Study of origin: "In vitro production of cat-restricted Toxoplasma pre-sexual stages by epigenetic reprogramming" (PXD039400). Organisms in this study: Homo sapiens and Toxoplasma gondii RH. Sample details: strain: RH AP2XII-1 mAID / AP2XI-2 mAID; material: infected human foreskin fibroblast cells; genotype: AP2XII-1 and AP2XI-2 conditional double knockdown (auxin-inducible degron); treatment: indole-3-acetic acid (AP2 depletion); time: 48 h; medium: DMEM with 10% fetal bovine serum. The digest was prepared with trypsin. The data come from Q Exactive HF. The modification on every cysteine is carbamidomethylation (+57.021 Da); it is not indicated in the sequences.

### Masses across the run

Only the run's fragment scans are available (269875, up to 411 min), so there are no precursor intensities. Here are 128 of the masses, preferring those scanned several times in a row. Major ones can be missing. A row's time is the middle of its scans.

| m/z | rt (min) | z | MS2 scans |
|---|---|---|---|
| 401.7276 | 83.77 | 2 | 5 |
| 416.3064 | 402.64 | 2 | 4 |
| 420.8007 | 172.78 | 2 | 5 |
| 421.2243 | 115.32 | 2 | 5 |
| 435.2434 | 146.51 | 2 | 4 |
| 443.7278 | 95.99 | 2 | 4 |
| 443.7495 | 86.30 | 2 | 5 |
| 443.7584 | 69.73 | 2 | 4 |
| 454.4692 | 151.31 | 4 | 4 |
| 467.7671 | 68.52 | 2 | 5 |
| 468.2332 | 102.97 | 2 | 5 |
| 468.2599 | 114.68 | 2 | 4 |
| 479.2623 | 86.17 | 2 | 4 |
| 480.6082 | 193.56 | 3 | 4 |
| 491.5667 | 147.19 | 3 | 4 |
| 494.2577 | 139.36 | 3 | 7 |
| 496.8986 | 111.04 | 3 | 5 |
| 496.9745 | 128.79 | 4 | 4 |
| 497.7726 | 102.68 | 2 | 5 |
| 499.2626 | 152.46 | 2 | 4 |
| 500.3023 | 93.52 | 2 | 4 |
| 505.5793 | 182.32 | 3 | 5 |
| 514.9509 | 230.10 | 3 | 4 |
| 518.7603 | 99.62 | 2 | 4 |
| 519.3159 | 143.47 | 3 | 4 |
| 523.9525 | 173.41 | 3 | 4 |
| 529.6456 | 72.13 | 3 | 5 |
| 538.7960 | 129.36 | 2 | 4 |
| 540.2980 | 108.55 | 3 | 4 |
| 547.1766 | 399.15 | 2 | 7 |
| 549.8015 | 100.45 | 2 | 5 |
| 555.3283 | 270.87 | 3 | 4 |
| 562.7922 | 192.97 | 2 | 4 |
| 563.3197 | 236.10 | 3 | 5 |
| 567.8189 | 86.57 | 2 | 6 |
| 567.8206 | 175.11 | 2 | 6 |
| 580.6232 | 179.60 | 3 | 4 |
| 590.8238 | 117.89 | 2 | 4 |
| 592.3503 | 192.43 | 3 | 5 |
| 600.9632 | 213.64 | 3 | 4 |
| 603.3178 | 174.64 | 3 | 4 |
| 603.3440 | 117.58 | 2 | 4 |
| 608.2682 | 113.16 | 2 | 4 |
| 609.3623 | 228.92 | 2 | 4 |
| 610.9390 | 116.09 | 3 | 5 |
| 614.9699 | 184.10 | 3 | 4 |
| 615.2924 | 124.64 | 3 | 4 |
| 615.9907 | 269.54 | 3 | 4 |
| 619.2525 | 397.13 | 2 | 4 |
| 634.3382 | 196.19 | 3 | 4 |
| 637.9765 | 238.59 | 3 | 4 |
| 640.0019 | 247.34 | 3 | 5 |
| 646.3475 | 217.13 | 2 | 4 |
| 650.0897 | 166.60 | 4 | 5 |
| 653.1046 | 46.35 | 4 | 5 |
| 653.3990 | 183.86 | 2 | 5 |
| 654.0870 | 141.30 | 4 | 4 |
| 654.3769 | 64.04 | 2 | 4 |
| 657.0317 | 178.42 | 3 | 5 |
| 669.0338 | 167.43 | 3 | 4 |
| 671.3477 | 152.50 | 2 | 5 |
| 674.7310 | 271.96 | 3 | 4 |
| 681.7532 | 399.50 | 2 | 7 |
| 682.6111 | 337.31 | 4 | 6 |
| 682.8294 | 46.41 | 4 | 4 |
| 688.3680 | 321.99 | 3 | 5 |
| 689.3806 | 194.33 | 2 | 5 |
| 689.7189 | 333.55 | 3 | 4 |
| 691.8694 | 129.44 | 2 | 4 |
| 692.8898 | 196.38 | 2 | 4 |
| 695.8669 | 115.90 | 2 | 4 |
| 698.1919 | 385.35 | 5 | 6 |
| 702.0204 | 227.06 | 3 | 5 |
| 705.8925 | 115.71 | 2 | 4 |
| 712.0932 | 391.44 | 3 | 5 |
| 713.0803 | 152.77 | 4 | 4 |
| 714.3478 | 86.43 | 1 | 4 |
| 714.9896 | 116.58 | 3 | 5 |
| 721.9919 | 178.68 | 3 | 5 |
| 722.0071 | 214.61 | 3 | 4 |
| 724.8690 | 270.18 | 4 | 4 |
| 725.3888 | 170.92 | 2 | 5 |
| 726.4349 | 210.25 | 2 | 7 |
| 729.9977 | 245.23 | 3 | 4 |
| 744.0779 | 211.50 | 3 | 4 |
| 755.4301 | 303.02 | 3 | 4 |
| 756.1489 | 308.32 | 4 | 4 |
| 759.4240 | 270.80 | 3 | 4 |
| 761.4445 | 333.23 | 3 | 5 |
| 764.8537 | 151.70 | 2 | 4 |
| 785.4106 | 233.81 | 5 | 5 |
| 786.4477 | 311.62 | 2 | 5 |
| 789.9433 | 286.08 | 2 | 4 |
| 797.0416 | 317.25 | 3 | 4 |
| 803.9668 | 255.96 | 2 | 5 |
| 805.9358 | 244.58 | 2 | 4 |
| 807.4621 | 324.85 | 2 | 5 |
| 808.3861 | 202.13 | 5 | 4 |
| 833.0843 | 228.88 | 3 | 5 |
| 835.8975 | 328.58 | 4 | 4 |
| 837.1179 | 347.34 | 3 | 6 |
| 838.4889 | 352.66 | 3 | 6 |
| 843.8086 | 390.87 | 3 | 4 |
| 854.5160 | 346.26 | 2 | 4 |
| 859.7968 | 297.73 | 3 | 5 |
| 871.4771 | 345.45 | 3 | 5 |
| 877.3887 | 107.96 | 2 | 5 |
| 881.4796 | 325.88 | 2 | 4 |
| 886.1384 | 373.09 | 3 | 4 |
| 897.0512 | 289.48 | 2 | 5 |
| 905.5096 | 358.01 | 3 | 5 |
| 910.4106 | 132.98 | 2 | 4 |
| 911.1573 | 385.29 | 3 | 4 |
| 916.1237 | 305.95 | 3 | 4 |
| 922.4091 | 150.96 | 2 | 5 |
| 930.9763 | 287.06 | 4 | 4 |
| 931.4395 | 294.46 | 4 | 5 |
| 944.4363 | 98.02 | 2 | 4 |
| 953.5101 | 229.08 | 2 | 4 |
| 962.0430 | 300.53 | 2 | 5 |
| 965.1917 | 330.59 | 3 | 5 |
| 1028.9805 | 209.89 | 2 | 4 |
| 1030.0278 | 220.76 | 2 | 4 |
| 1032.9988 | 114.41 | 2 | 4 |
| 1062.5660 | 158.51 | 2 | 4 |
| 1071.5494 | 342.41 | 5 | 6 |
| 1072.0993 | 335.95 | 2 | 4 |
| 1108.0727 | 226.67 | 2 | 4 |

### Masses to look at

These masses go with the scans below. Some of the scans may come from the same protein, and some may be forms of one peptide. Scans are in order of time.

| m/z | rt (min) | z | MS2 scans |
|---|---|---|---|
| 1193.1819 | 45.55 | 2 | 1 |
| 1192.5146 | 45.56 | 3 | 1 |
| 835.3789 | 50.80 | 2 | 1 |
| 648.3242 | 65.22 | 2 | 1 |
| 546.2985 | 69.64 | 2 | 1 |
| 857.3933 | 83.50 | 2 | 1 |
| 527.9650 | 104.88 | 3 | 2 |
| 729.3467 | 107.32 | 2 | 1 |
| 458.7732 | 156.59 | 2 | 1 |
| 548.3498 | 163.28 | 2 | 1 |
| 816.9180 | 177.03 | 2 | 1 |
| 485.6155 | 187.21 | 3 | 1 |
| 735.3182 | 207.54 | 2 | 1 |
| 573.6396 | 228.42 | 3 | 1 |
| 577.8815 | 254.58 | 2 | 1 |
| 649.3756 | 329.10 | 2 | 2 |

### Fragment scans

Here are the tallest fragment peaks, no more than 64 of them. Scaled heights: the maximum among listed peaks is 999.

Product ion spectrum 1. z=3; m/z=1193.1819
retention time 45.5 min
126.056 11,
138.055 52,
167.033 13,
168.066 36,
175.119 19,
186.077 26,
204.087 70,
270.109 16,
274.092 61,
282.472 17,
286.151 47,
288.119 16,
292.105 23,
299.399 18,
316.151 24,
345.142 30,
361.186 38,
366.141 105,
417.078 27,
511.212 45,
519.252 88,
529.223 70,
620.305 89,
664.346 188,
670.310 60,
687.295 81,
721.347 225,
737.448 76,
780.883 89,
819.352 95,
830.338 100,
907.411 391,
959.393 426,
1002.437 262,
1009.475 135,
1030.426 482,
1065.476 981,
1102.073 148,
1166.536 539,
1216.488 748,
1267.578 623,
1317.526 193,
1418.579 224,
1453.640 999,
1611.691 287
Identified fragments:
mz,ion
175.119,y1 +R
361.186,y3 +GE
519.252,y5 +GT
620.305,y6 +T
721.347,y7 +T
907.411,y9 +GE
1065.476,y11 +GT
1166.536,y12 +T
1267.578,y13 +T
1453.640,y15 +GE
1611.691,y17 +GT
286.151,b2 +RE
670.310,b6
830.338,b7 +C
959.393,b8 +E
1030.426,b9 +A
1216.488,b11 +GE
1317.526,b12 +T
1418.579,b13 +T
1002.437,a9
270.109,internal-GET-H2O
288.119,internal-GET
345.142,internal-GTGE
Best candidate: REPGETCEAGETTGTGETTGTGETTGTGETTGTGER picked at isotope +2
Match probability: 99%
Source protein: Symplekin C-terminal domain-containing protein (TGRH88_061430, A0A7J6JTR6, Toxoplasma gondii)

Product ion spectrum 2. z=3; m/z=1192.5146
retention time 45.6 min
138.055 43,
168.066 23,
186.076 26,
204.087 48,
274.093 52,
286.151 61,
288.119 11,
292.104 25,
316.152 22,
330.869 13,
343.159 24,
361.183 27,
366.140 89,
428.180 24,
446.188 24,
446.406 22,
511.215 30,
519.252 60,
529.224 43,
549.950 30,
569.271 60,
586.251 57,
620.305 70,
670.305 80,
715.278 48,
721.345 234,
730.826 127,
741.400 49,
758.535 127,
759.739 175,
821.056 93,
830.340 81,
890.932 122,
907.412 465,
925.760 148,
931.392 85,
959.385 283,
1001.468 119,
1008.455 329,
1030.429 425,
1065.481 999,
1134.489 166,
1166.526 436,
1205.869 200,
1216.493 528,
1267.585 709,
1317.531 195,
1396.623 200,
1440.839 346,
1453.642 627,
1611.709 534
Identified fragments:
mz,ion
361.183,y3 +GER
519.252,y5 +GT
620.305,y6 +T
721.345,y7 +T
907.412,y9 +GE
1008.455,y10 +T
1065.481,y11 +G
1166.526,y12 +T
1267.585,y13 +T
1396.623,y14 +E
1453.642,y15 +G
1611.709,y17 +GT
286.151,b2 +RE
569.271,b5 +PGE
670.305,b6 +T
830.340,b7 +C
959.385,b8 +E
1030.429,b9 +A
1216.493,b11 +GE
1317.531,b12 +T
931.392,a8
288.119,internal-GET
Best candidate: REPGETCEAGETTGTGETTGTGETTGTGETTGTGER
Match probability: 99%
Source protein: Symplekin C-terminal domain-containing protein (TGRH88_061430, A0A7J6JTR6, Toxoplasma gondii)

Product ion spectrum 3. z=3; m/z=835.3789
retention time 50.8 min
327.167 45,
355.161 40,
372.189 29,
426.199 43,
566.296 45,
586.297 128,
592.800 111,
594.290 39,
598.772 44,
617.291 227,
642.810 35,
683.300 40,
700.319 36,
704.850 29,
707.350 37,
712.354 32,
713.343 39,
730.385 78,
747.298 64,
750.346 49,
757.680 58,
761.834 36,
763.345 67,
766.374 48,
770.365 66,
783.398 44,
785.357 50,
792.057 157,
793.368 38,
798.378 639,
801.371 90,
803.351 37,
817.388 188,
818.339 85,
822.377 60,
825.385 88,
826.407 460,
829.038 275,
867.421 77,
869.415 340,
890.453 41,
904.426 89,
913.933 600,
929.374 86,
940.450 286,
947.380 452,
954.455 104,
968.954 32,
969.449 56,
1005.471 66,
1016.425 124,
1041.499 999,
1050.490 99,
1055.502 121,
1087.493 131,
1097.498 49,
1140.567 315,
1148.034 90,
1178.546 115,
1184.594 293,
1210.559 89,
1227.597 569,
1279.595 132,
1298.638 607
Identified fragments:
mz,ion
890.453,y8
1050.490,y9 +C
1178.546,y11 +GA
1279.595,y12 +T
1016.425,b10
700.319,y13-NH3^2
355.161,b4-H2O
829.038,p-H2O^3
Best candidate: VDASGADREDAHTGACASVEEVTR picked at isotope +1
Match probability: 60%
Source protein: Symplekin C-terminal domain-containing protein (TGRH88_061430, A0A7J6JTR6, Toxoplasma gondii), if the peptide is right

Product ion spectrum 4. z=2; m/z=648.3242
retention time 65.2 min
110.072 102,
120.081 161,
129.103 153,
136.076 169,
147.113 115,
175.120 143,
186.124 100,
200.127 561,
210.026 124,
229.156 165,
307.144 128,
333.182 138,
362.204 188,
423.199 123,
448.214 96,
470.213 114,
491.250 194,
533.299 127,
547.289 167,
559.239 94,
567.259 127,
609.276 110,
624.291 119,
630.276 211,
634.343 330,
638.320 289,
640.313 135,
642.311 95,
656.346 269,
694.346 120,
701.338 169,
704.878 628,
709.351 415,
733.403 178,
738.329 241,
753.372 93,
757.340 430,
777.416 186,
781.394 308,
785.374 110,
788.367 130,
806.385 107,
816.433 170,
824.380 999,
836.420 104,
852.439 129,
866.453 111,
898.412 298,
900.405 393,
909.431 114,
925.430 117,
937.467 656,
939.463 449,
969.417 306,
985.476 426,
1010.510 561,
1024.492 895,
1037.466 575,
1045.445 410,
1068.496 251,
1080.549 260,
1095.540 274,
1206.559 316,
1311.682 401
Identified fragments:
mz,ion
147.113,y1 +K
362.204,y3 +SQ
491.250,y4 +E
638.320,y5 +F
709.351,y6 +A
824.380,y7 +D
937.467,y8 +L
1024.492,y9 +S
1095.540,y10 +A
129.103,y1-H2O
1206.559,y12-NH3
120.081,Imm-F
Best candidate: AGAASLDAFESQK picked at isotope +1
Match probability: 99%
Source protein: Symplekin C-terminal domain-containing protein (TGRH88_061430, A0A7J6JTR6, Toxoplasma gondii)

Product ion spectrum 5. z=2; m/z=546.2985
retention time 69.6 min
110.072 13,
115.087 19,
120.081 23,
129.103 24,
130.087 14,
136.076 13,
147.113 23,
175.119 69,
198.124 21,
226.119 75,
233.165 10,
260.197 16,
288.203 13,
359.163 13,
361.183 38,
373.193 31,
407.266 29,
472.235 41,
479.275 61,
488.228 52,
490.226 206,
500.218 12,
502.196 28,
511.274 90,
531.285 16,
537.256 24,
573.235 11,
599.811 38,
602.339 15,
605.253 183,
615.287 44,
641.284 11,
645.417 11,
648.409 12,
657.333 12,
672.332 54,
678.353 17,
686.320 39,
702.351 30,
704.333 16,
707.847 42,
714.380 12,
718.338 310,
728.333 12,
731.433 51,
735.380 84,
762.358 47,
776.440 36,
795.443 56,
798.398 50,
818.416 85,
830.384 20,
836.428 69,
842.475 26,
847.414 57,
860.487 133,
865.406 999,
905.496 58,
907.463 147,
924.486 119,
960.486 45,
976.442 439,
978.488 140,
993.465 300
Identified fragments:
mz,ion
175.119,y1 +R
288.203,y2 +L
531.285,y4 +NE
678.353,y5 +F
735.380,y6 +G
836.428,y7 +T
907.463,y8 +A
978.488,y9 +A
818.416,y7-H2O
960.486,y9-H2O
657.333,b7-H2O
120.081,Imm-F
Best candidate: IAATGFNELR
Match probability: 99%
Source protein: ABC transporter family protein (BN1205_016010, V4Z852, Toxoplasma gondii)
Apparently also in the isolation window: APEM(ox)QIFLK (2+), giving y1 147.113, y2 260.197, y3 407.266, b5 573.235, y5 648.409, b6 686.320, y6 795.443, y7 924.486

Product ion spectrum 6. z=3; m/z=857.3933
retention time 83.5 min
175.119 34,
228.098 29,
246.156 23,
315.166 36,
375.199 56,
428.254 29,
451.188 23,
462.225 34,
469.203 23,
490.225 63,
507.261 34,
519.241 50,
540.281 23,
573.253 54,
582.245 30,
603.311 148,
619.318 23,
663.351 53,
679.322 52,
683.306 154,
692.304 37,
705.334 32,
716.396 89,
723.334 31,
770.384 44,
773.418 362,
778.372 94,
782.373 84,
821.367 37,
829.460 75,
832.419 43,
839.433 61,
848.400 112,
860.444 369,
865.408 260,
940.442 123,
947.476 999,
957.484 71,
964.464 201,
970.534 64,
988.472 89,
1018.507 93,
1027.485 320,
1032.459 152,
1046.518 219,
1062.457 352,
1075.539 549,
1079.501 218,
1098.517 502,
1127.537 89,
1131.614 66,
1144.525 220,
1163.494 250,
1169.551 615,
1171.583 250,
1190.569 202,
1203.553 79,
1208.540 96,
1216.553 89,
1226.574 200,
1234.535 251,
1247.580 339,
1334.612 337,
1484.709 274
Identified fragments:
mz,ion
175.119,y1 +R
246.156,y2 +A
375.199,y3 +E
490.225,y4 +D
603.311,y5 +L
716.396,y6 +L
773.418,y7 +G
860.444,y8 +S
947.476,y9 +S
1018.507,y10 +A
1075.539,y11 +G
1190.569,y12 +D
1247.580,y13 +G
1334.612,y14 +S
1062.457,b9
1163.494,b10 +T
582.245,b10^2
1234.535,b11 +A
573.253,b10-H2O^2
Best candidate: LGQDRDFDDTASGDGASSGLLDEAR picked at isotope +2
Match probability: 99%
Source protein: Putative transmembrane protein (BN1205_058770, V5B149, Toxoplasma gondii)

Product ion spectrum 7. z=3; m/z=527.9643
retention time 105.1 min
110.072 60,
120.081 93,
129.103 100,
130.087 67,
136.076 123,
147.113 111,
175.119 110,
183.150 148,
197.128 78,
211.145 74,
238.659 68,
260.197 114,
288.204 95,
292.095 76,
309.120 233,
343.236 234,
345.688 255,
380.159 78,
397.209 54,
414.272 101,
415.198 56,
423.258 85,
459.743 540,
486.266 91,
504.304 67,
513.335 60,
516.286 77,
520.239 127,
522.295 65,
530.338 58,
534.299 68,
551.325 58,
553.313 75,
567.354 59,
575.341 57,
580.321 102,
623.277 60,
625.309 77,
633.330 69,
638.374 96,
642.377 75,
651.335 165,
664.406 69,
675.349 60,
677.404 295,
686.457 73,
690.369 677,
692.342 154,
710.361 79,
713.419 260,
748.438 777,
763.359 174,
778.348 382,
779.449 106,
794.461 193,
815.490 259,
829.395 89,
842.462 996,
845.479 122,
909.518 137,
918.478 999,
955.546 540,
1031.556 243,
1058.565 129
Identified fragments:
mz,ion
147.113,y1 +K
260.197,y2 +L
423.258,y3 +Y
551.325,y4 +Q
664.406,y5 +I
504.304,b4
575.341,b5 +A
690.369,b6 +D
345.688,b6^2
918.478,b8 +LD
459.743,b8^2
1031.556,b9 +I
516.286,b9^2
580.321,b10^2 +Q
129.103,y1-H2O
130.087,y1-NH3
534.299,y4-NH3
522.295,p-NH3^3
397.209,internal-PIAD
520.239,internal-DIQY
110.072,Imm-H
136.076,Imm-Y
Best candidate: HRPIADLDIQYLK
Match probability: 99%
Source protein: Putative transmembrane protein (BN1205_058770, V5B149, Toxoplasma gondii)

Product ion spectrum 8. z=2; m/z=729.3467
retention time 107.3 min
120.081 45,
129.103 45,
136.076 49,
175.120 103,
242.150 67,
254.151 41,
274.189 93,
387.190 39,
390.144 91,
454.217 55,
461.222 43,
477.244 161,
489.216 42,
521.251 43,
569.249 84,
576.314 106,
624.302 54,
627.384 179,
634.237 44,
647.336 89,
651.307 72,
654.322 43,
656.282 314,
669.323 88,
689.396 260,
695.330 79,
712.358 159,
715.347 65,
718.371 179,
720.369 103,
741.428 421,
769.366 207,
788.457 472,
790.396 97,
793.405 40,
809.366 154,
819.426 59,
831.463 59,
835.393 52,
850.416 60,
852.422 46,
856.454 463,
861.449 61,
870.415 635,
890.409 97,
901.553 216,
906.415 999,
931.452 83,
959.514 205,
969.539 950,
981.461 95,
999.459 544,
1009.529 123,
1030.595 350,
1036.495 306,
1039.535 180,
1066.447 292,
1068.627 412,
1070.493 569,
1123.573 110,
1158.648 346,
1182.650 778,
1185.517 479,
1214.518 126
Identified fragments:
mz,ion
175.120,y1 +R
569.249,y4 +SFC
656.282,y5 +S
769.366,y6 +L
870.415,y7 +T
999.459,y8 +E
1070.493,y9 +A
1185.517,y10 +D
387.190,b4
254.151,b3-H2O
120.081,Imm-F
Best candidate: ASLDAETLSSFCR picked at isotope +1
Match probability: 99%
Source protein: Symplekin C-terminal domain-containing protein (TGRH88_061430, A0A7J6JTR6, Toxoplasma gondii)

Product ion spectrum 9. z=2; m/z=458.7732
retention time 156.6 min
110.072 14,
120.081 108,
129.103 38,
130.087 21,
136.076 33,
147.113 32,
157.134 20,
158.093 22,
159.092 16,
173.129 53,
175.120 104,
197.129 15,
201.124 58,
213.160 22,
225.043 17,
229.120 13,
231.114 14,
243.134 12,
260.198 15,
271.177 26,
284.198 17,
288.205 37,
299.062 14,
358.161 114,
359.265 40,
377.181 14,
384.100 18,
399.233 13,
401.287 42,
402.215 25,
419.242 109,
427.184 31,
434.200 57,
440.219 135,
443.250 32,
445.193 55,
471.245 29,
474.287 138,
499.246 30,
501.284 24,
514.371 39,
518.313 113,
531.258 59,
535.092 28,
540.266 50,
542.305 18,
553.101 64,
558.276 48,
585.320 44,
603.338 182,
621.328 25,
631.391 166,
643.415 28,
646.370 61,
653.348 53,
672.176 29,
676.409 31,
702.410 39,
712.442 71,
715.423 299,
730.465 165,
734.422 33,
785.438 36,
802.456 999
Identified fragments:
mz,ion
147.113,y1 +K
359.265,y3 +LV
474.287,y4 +D
603.338,y5 +E
201.124,b2 +LS
443.250,b4 +LE
558.276,b5 +D
129.103,y1-H2O
130.087,y1-NH3
585.320,y5-H2O
785.438,y7-H2O
540.266,b5-H2O
653.348,b6-H2O
173.129,a2
Best candidate: LSLEDLVK
Match probability: 80%
Apparently also in the isolation window: LAVLVPFR (2+), giving y1 175.120, b3 284.198, y3 419.242, y5 631.391, y6 730.465

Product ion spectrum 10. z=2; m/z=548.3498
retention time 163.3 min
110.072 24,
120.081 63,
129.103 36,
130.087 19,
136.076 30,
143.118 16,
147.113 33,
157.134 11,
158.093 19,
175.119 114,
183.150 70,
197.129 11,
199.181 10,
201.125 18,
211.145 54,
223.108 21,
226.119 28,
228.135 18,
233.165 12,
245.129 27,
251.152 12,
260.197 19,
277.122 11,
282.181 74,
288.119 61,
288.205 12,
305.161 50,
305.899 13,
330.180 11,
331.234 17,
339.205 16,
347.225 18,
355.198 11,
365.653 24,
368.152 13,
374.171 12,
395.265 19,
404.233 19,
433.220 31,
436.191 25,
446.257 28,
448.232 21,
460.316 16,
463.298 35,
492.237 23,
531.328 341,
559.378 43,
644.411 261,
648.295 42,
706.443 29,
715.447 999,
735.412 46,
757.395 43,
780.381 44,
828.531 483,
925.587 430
Identified fragments:
mz,ion
175.119,y1 +R
531.328,y5
644.411,y6 +L
715.447,y7 +A
828.531,y8 +L
925.587,y9 +P
463.298,y9^2
158.093,y1-NH3
245.129,y2-NH3
143.118,a2
183.150,internal-PL-CO
197.129,internal-VP
201.125,internal-LS
211.145,internal-PL
282.181,internal-PLA
395.265,internal-PLAL
Best candidate: AVPLALGVLSR
Match probability: 99%
Source protein: Symplekin C-terminal domain-containing protein (TGRH88_061430, A0A7J6JTR6, Toxoplasma gondii)

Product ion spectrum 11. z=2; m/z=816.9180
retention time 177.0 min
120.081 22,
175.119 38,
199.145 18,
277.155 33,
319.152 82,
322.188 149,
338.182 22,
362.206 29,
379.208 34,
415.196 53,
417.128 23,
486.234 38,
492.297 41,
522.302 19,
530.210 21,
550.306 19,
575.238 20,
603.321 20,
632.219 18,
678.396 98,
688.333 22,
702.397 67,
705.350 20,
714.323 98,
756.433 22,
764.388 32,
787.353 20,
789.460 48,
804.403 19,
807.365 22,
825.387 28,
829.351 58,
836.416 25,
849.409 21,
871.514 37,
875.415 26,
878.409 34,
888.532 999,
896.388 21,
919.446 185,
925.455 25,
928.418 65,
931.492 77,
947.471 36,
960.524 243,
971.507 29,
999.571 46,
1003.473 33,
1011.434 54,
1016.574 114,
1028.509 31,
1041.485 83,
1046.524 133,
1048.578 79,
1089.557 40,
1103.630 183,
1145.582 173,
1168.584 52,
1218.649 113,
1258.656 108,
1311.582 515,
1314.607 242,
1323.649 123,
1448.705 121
Identified fragments:
mz,ion
175.119,y1 +R
379.208,y3 +FG
492.297,y4 +I
678.396,y6 +SV
888.532,y8 +PI
1103.630,y10 +SQ
1218.649,y11 +D
1448.705,y13 +DD
530.210,b5
999.571,y9-NH3
417.128,internal-ADDD
120.081,Imm-F
Best candidate: IADDDSQPISVIFGR
Match probability: 99%
Source protein: Symplekin C-terminal domain-containing protein (TGRH88_061430, A0A7J6JTR6, Toxoplasma gondii)

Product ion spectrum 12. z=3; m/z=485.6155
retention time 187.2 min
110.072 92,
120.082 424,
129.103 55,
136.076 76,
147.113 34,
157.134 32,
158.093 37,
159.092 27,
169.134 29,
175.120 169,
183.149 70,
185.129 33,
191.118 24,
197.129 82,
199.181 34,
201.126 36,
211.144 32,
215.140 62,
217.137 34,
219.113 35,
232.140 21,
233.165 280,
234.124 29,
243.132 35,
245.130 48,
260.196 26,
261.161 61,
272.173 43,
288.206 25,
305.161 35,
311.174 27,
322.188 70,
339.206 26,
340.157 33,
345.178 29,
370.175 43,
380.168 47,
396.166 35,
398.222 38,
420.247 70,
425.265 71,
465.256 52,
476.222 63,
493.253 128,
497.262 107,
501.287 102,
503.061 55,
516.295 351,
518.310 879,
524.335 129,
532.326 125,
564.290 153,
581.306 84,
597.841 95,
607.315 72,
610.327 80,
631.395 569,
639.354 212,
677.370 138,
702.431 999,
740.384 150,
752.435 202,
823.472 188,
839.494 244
Identified fragments:
mz,ion
175.120,y1 +R
322.188,y2 +F
518.310,y4 +PV
631.395,y5 +L
702.431,y6 +A
839.494,y7 +H
420.247,y7^2
597.841,y11^2
261.161,b2 +FL
158.093,y1-NH3
305.161,y2-NH3
501.287,y4-NH3
233.165,a2
157.134,internal-LA-CO
169.134,internal-PV-CO
183.149,internal-LP-CO
185.129,internal-LA
197.129,internal-PV
211.144,internal-LP
380.168,internal-GNHA
110.072,Imm-H
120.082,Imm-F
Best candidate: FLALGNHALPVFR
Match probability: 99%
Source protein: Symplekin C-terminal domain-containing protein (TGRH88_061430, A0A7J6JTR6, Toxoplasma gondii)

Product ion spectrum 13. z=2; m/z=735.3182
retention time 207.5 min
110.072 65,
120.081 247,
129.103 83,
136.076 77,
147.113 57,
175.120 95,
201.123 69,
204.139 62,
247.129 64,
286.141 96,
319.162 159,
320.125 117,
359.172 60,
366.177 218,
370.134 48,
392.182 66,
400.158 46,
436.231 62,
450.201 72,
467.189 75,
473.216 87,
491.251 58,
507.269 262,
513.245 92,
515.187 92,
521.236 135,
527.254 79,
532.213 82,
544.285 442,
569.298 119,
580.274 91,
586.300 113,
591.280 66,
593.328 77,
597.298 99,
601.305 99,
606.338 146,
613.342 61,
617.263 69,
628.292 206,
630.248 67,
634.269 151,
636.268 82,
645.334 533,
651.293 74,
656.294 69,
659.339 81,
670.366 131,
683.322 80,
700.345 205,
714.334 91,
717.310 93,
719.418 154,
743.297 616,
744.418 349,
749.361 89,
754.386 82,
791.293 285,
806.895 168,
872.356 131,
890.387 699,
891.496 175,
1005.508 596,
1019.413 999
Identified fragments:
mz,ion
247.129,y2 +DL
366.177,b3 +VEH
513.245,b4 +F
743.297,b6 +DD
1019.413,b8 +FE
286.141,y3-H2O
872.356,b7-H2O
201.123,a2
320.125,internal-FGD
515.187,internal-HFDD
110.072,Imm-H
120.081,Imm-F
Best candidate: VEHFDDFEFGDL
Match probability: 90%
Source protein: Putative transmembrane protein (BN1205_058770, V5B149, Toxoplasma gondii)

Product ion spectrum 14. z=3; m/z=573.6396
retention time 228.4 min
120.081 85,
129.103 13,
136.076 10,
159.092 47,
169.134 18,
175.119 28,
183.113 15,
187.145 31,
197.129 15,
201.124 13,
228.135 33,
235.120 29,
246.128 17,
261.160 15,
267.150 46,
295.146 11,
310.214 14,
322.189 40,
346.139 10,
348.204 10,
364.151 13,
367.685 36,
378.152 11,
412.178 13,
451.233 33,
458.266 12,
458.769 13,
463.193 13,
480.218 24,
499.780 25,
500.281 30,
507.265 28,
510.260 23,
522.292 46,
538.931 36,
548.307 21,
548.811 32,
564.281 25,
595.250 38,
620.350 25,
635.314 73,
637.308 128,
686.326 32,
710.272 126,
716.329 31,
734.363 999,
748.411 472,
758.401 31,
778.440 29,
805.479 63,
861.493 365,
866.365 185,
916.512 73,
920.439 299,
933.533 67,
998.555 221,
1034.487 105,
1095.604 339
Identified fragments:
mz,ion
175.119,y1 +R
507.265,y4 +GFQ
620.350,y5 +L
748.411,y7 +GA
861.493,y8 +I
998.555,y9 +H
499.780,y9^2
1095.604,y10 +P
548.307,y10^2
295.146,b2 +FF
267.150,a2
346.139,internal-FTD-H2O
348.204,internal-LPH
364.151,internal-FTD
120.081,Imm-F
500.281,y9^2 isotope
Best candidate: FFTDLPHIGALGFQR
Match probability: 99%
Source protein: Symplekin C-terminal domain-containing protein (TGRH88_061430, A0A7J6JTR6, Toxoplasma gondii)
Apparently also in the isolation window: LNWPWEFR (2+), giving b2 228.135, y2 322.189, y3 451.233, y4 637.308, y5 734.363, y6 920.439, y7 1034.487

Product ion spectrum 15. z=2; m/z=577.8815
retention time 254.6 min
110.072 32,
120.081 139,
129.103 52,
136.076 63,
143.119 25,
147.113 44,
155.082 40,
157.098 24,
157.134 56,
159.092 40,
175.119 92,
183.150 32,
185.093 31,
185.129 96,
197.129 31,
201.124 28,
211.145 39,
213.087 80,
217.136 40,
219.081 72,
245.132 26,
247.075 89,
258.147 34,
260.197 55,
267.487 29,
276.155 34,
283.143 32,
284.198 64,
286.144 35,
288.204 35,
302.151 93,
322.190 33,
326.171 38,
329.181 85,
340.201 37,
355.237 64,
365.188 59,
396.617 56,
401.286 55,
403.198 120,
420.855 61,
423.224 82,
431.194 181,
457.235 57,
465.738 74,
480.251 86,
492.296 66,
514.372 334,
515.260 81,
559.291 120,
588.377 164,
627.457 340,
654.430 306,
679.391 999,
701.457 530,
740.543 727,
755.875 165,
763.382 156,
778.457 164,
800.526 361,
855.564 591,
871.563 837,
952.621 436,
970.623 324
Identified fragments:
mz,ion
147.113,y1 +K
260.197,y2 +L
588.377,y5 +SQL
701.457,y6 +L
800.526,y7 +V
871.563,y8 +A
970.623,y9 +V
185.129,b2 +LA
284.198,b3 +V
355.237,b4 +A
129.103,y1-H2O
952.621,y9-H2O
157.134,a2
329.181,internal-LSQ
Best candidate: LAVAVLSQLLK
Match probability: 99%
Source protein: Symplekin C-terminal domain-containing protein (TGRH88_061430, A0A7J6JTR6, Toxoplasma gondii)
Apparently also in the isolation window: DSPDLLLLLR (2+), giving y1 175.119, y2 288.204, y3 401.286, y4 514.372, y5 627.457, y6 740.543, y7 855.564

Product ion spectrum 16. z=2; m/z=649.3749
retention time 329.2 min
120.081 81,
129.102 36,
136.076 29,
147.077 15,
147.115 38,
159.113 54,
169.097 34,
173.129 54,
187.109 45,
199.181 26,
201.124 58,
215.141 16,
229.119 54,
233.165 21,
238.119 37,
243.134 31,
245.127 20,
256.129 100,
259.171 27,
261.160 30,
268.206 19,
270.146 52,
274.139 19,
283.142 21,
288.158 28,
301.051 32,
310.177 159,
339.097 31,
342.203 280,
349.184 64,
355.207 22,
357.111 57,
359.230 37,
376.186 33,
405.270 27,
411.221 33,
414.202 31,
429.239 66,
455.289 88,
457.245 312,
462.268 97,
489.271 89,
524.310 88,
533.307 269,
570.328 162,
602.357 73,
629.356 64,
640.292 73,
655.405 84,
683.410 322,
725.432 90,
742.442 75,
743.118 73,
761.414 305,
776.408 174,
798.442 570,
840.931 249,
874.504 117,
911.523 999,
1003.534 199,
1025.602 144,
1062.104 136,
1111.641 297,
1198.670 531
Identified fragments:
mz,ion
147.115,y1 +K
310.177,y2 +Y
457.245,y3 +F
570.328,y4 +L
683.410,y5 +L
798.442,y6 +D
911.523,y7 +L
1111.641,y9 +SL
1198.670,y10 +S
187.109,b2 +VS
274.139,b3 +S
129.102,y1-H2O
169.097,b2-H2O
256.129,b3-H2O
159.113,a2
173.129,internal-SL-CO
201.124,internal-SL
229.119,internal-LD
233.165,internal-LF-CO
261.160,internal-LF
270.146,internal-SSL-H2O
288.158,internal-SSL
342.203,internal-LLD
455.289,internal-LLDL
489.271,internal-DLLF
120.081,Imm-F
136.076,Imm-Y
Best candidate: VSSLLDLLFYK
Match probability: 99%
Source protein: Symplekin C-terminal domain-containing protein (TGRH88_061430, A0A7J6JTR6, Toxoplasma gondii)

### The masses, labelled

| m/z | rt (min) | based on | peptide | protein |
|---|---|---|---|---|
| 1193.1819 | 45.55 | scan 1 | REPGETCEAGETTGTGETTGTGETTGTGETTGTGER picked at isotope +2 | Symplekin C-terminal domain-containing protein (A0A7J6JTR6) |
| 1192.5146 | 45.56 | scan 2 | REPGETCEAGETTGTGETTGTGETTGTGETTGTGER | Symplekin C-terminal domain-containing protein (A0A7J6JTR6) |
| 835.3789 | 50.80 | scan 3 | VDASGADREDAHTGACASVEEVTR picked at isotope +1 (uncertain) | Symplekin C-terminal domain-containing protein (A0A7J6JTR6), if the peptide is right |
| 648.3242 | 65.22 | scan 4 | AGAASLDAFESQK picked at isotope +1 | Symplekin C-terminal domain-containing protein (A0A7J6JTR6) |
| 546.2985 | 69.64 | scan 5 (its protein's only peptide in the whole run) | IAATGFNELR | ABC transporter family protein (V4Z852) (rests on one peptide) |
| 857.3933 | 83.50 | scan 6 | LGQDRDFDDTASGDGASSGLLDEAR picked at isotope +2 | Putative transmembrane protein (V5B149) |
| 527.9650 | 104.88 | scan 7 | HRPIADLDIQYLK | Putative transmembrane protein (V5B149) |
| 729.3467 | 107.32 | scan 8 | ASLDAETLSSFCR picked at isotope +1 | Symplekin C-terminal domain-containing protein (A0A7J6JTR6) |
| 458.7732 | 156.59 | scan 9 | LSLEDLVK (uncertain) | - |
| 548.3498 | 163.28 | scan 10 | AVPLALGVLSR | Symplekin C-terminal domain-containing protein (A0A7J6JTR6) |
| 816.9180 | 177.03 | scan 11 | IADDDSQPISVIFGR | Symplekin C-terminal domain-containing protein (A0A7J6JTR6) |
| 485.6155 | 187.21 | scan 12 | FLALGNHALPVFR | Symplekin C-terminal domain-containing protein (A0A7J6JTR6) |
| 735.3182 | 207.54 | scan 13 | VEHFDDFEFGDL | Putative transmembrane protein (V5B149) |
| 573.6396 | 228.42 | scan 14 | FFTDLPHIGALGFQR | Symplekin C-terminal domain-containing protein (A0A7J6JTR6) |
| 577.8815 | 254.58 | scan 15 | LAVAVLSQLLK | Symplekin C-terminal domain-containing protein (A0A7J6JTR6) |
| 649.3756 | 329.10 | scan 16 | VSSLLDLLFYK | Symplekin C-terminal domain-containing protein (A0A7J6JTR6) |

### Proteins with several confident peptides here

- Scans 1, 2, 4, 8, 10, 11, 12, 14, 15 and 16: 9 peptides of Symplekin C-terminal domain-containing protein (TGRH88_061430, A0A7J6JTR6, Toxoplasma gondii). These scans cover residues 205-217, 234-244, 1096-1119, 1281-1295, 1310-1320, 1519-1531, 1653-1688 and 1817-1831 of its 1940 residues. Scan 3 may belong here too.
- Scans 6, 7 and 13: 3 peptides of Putative transmembrane protein (BN1205_058770, V5B149, Toxoplasma gondii). These scans cover residues 399-411, 480-504 and 926-937 of its 937 residues.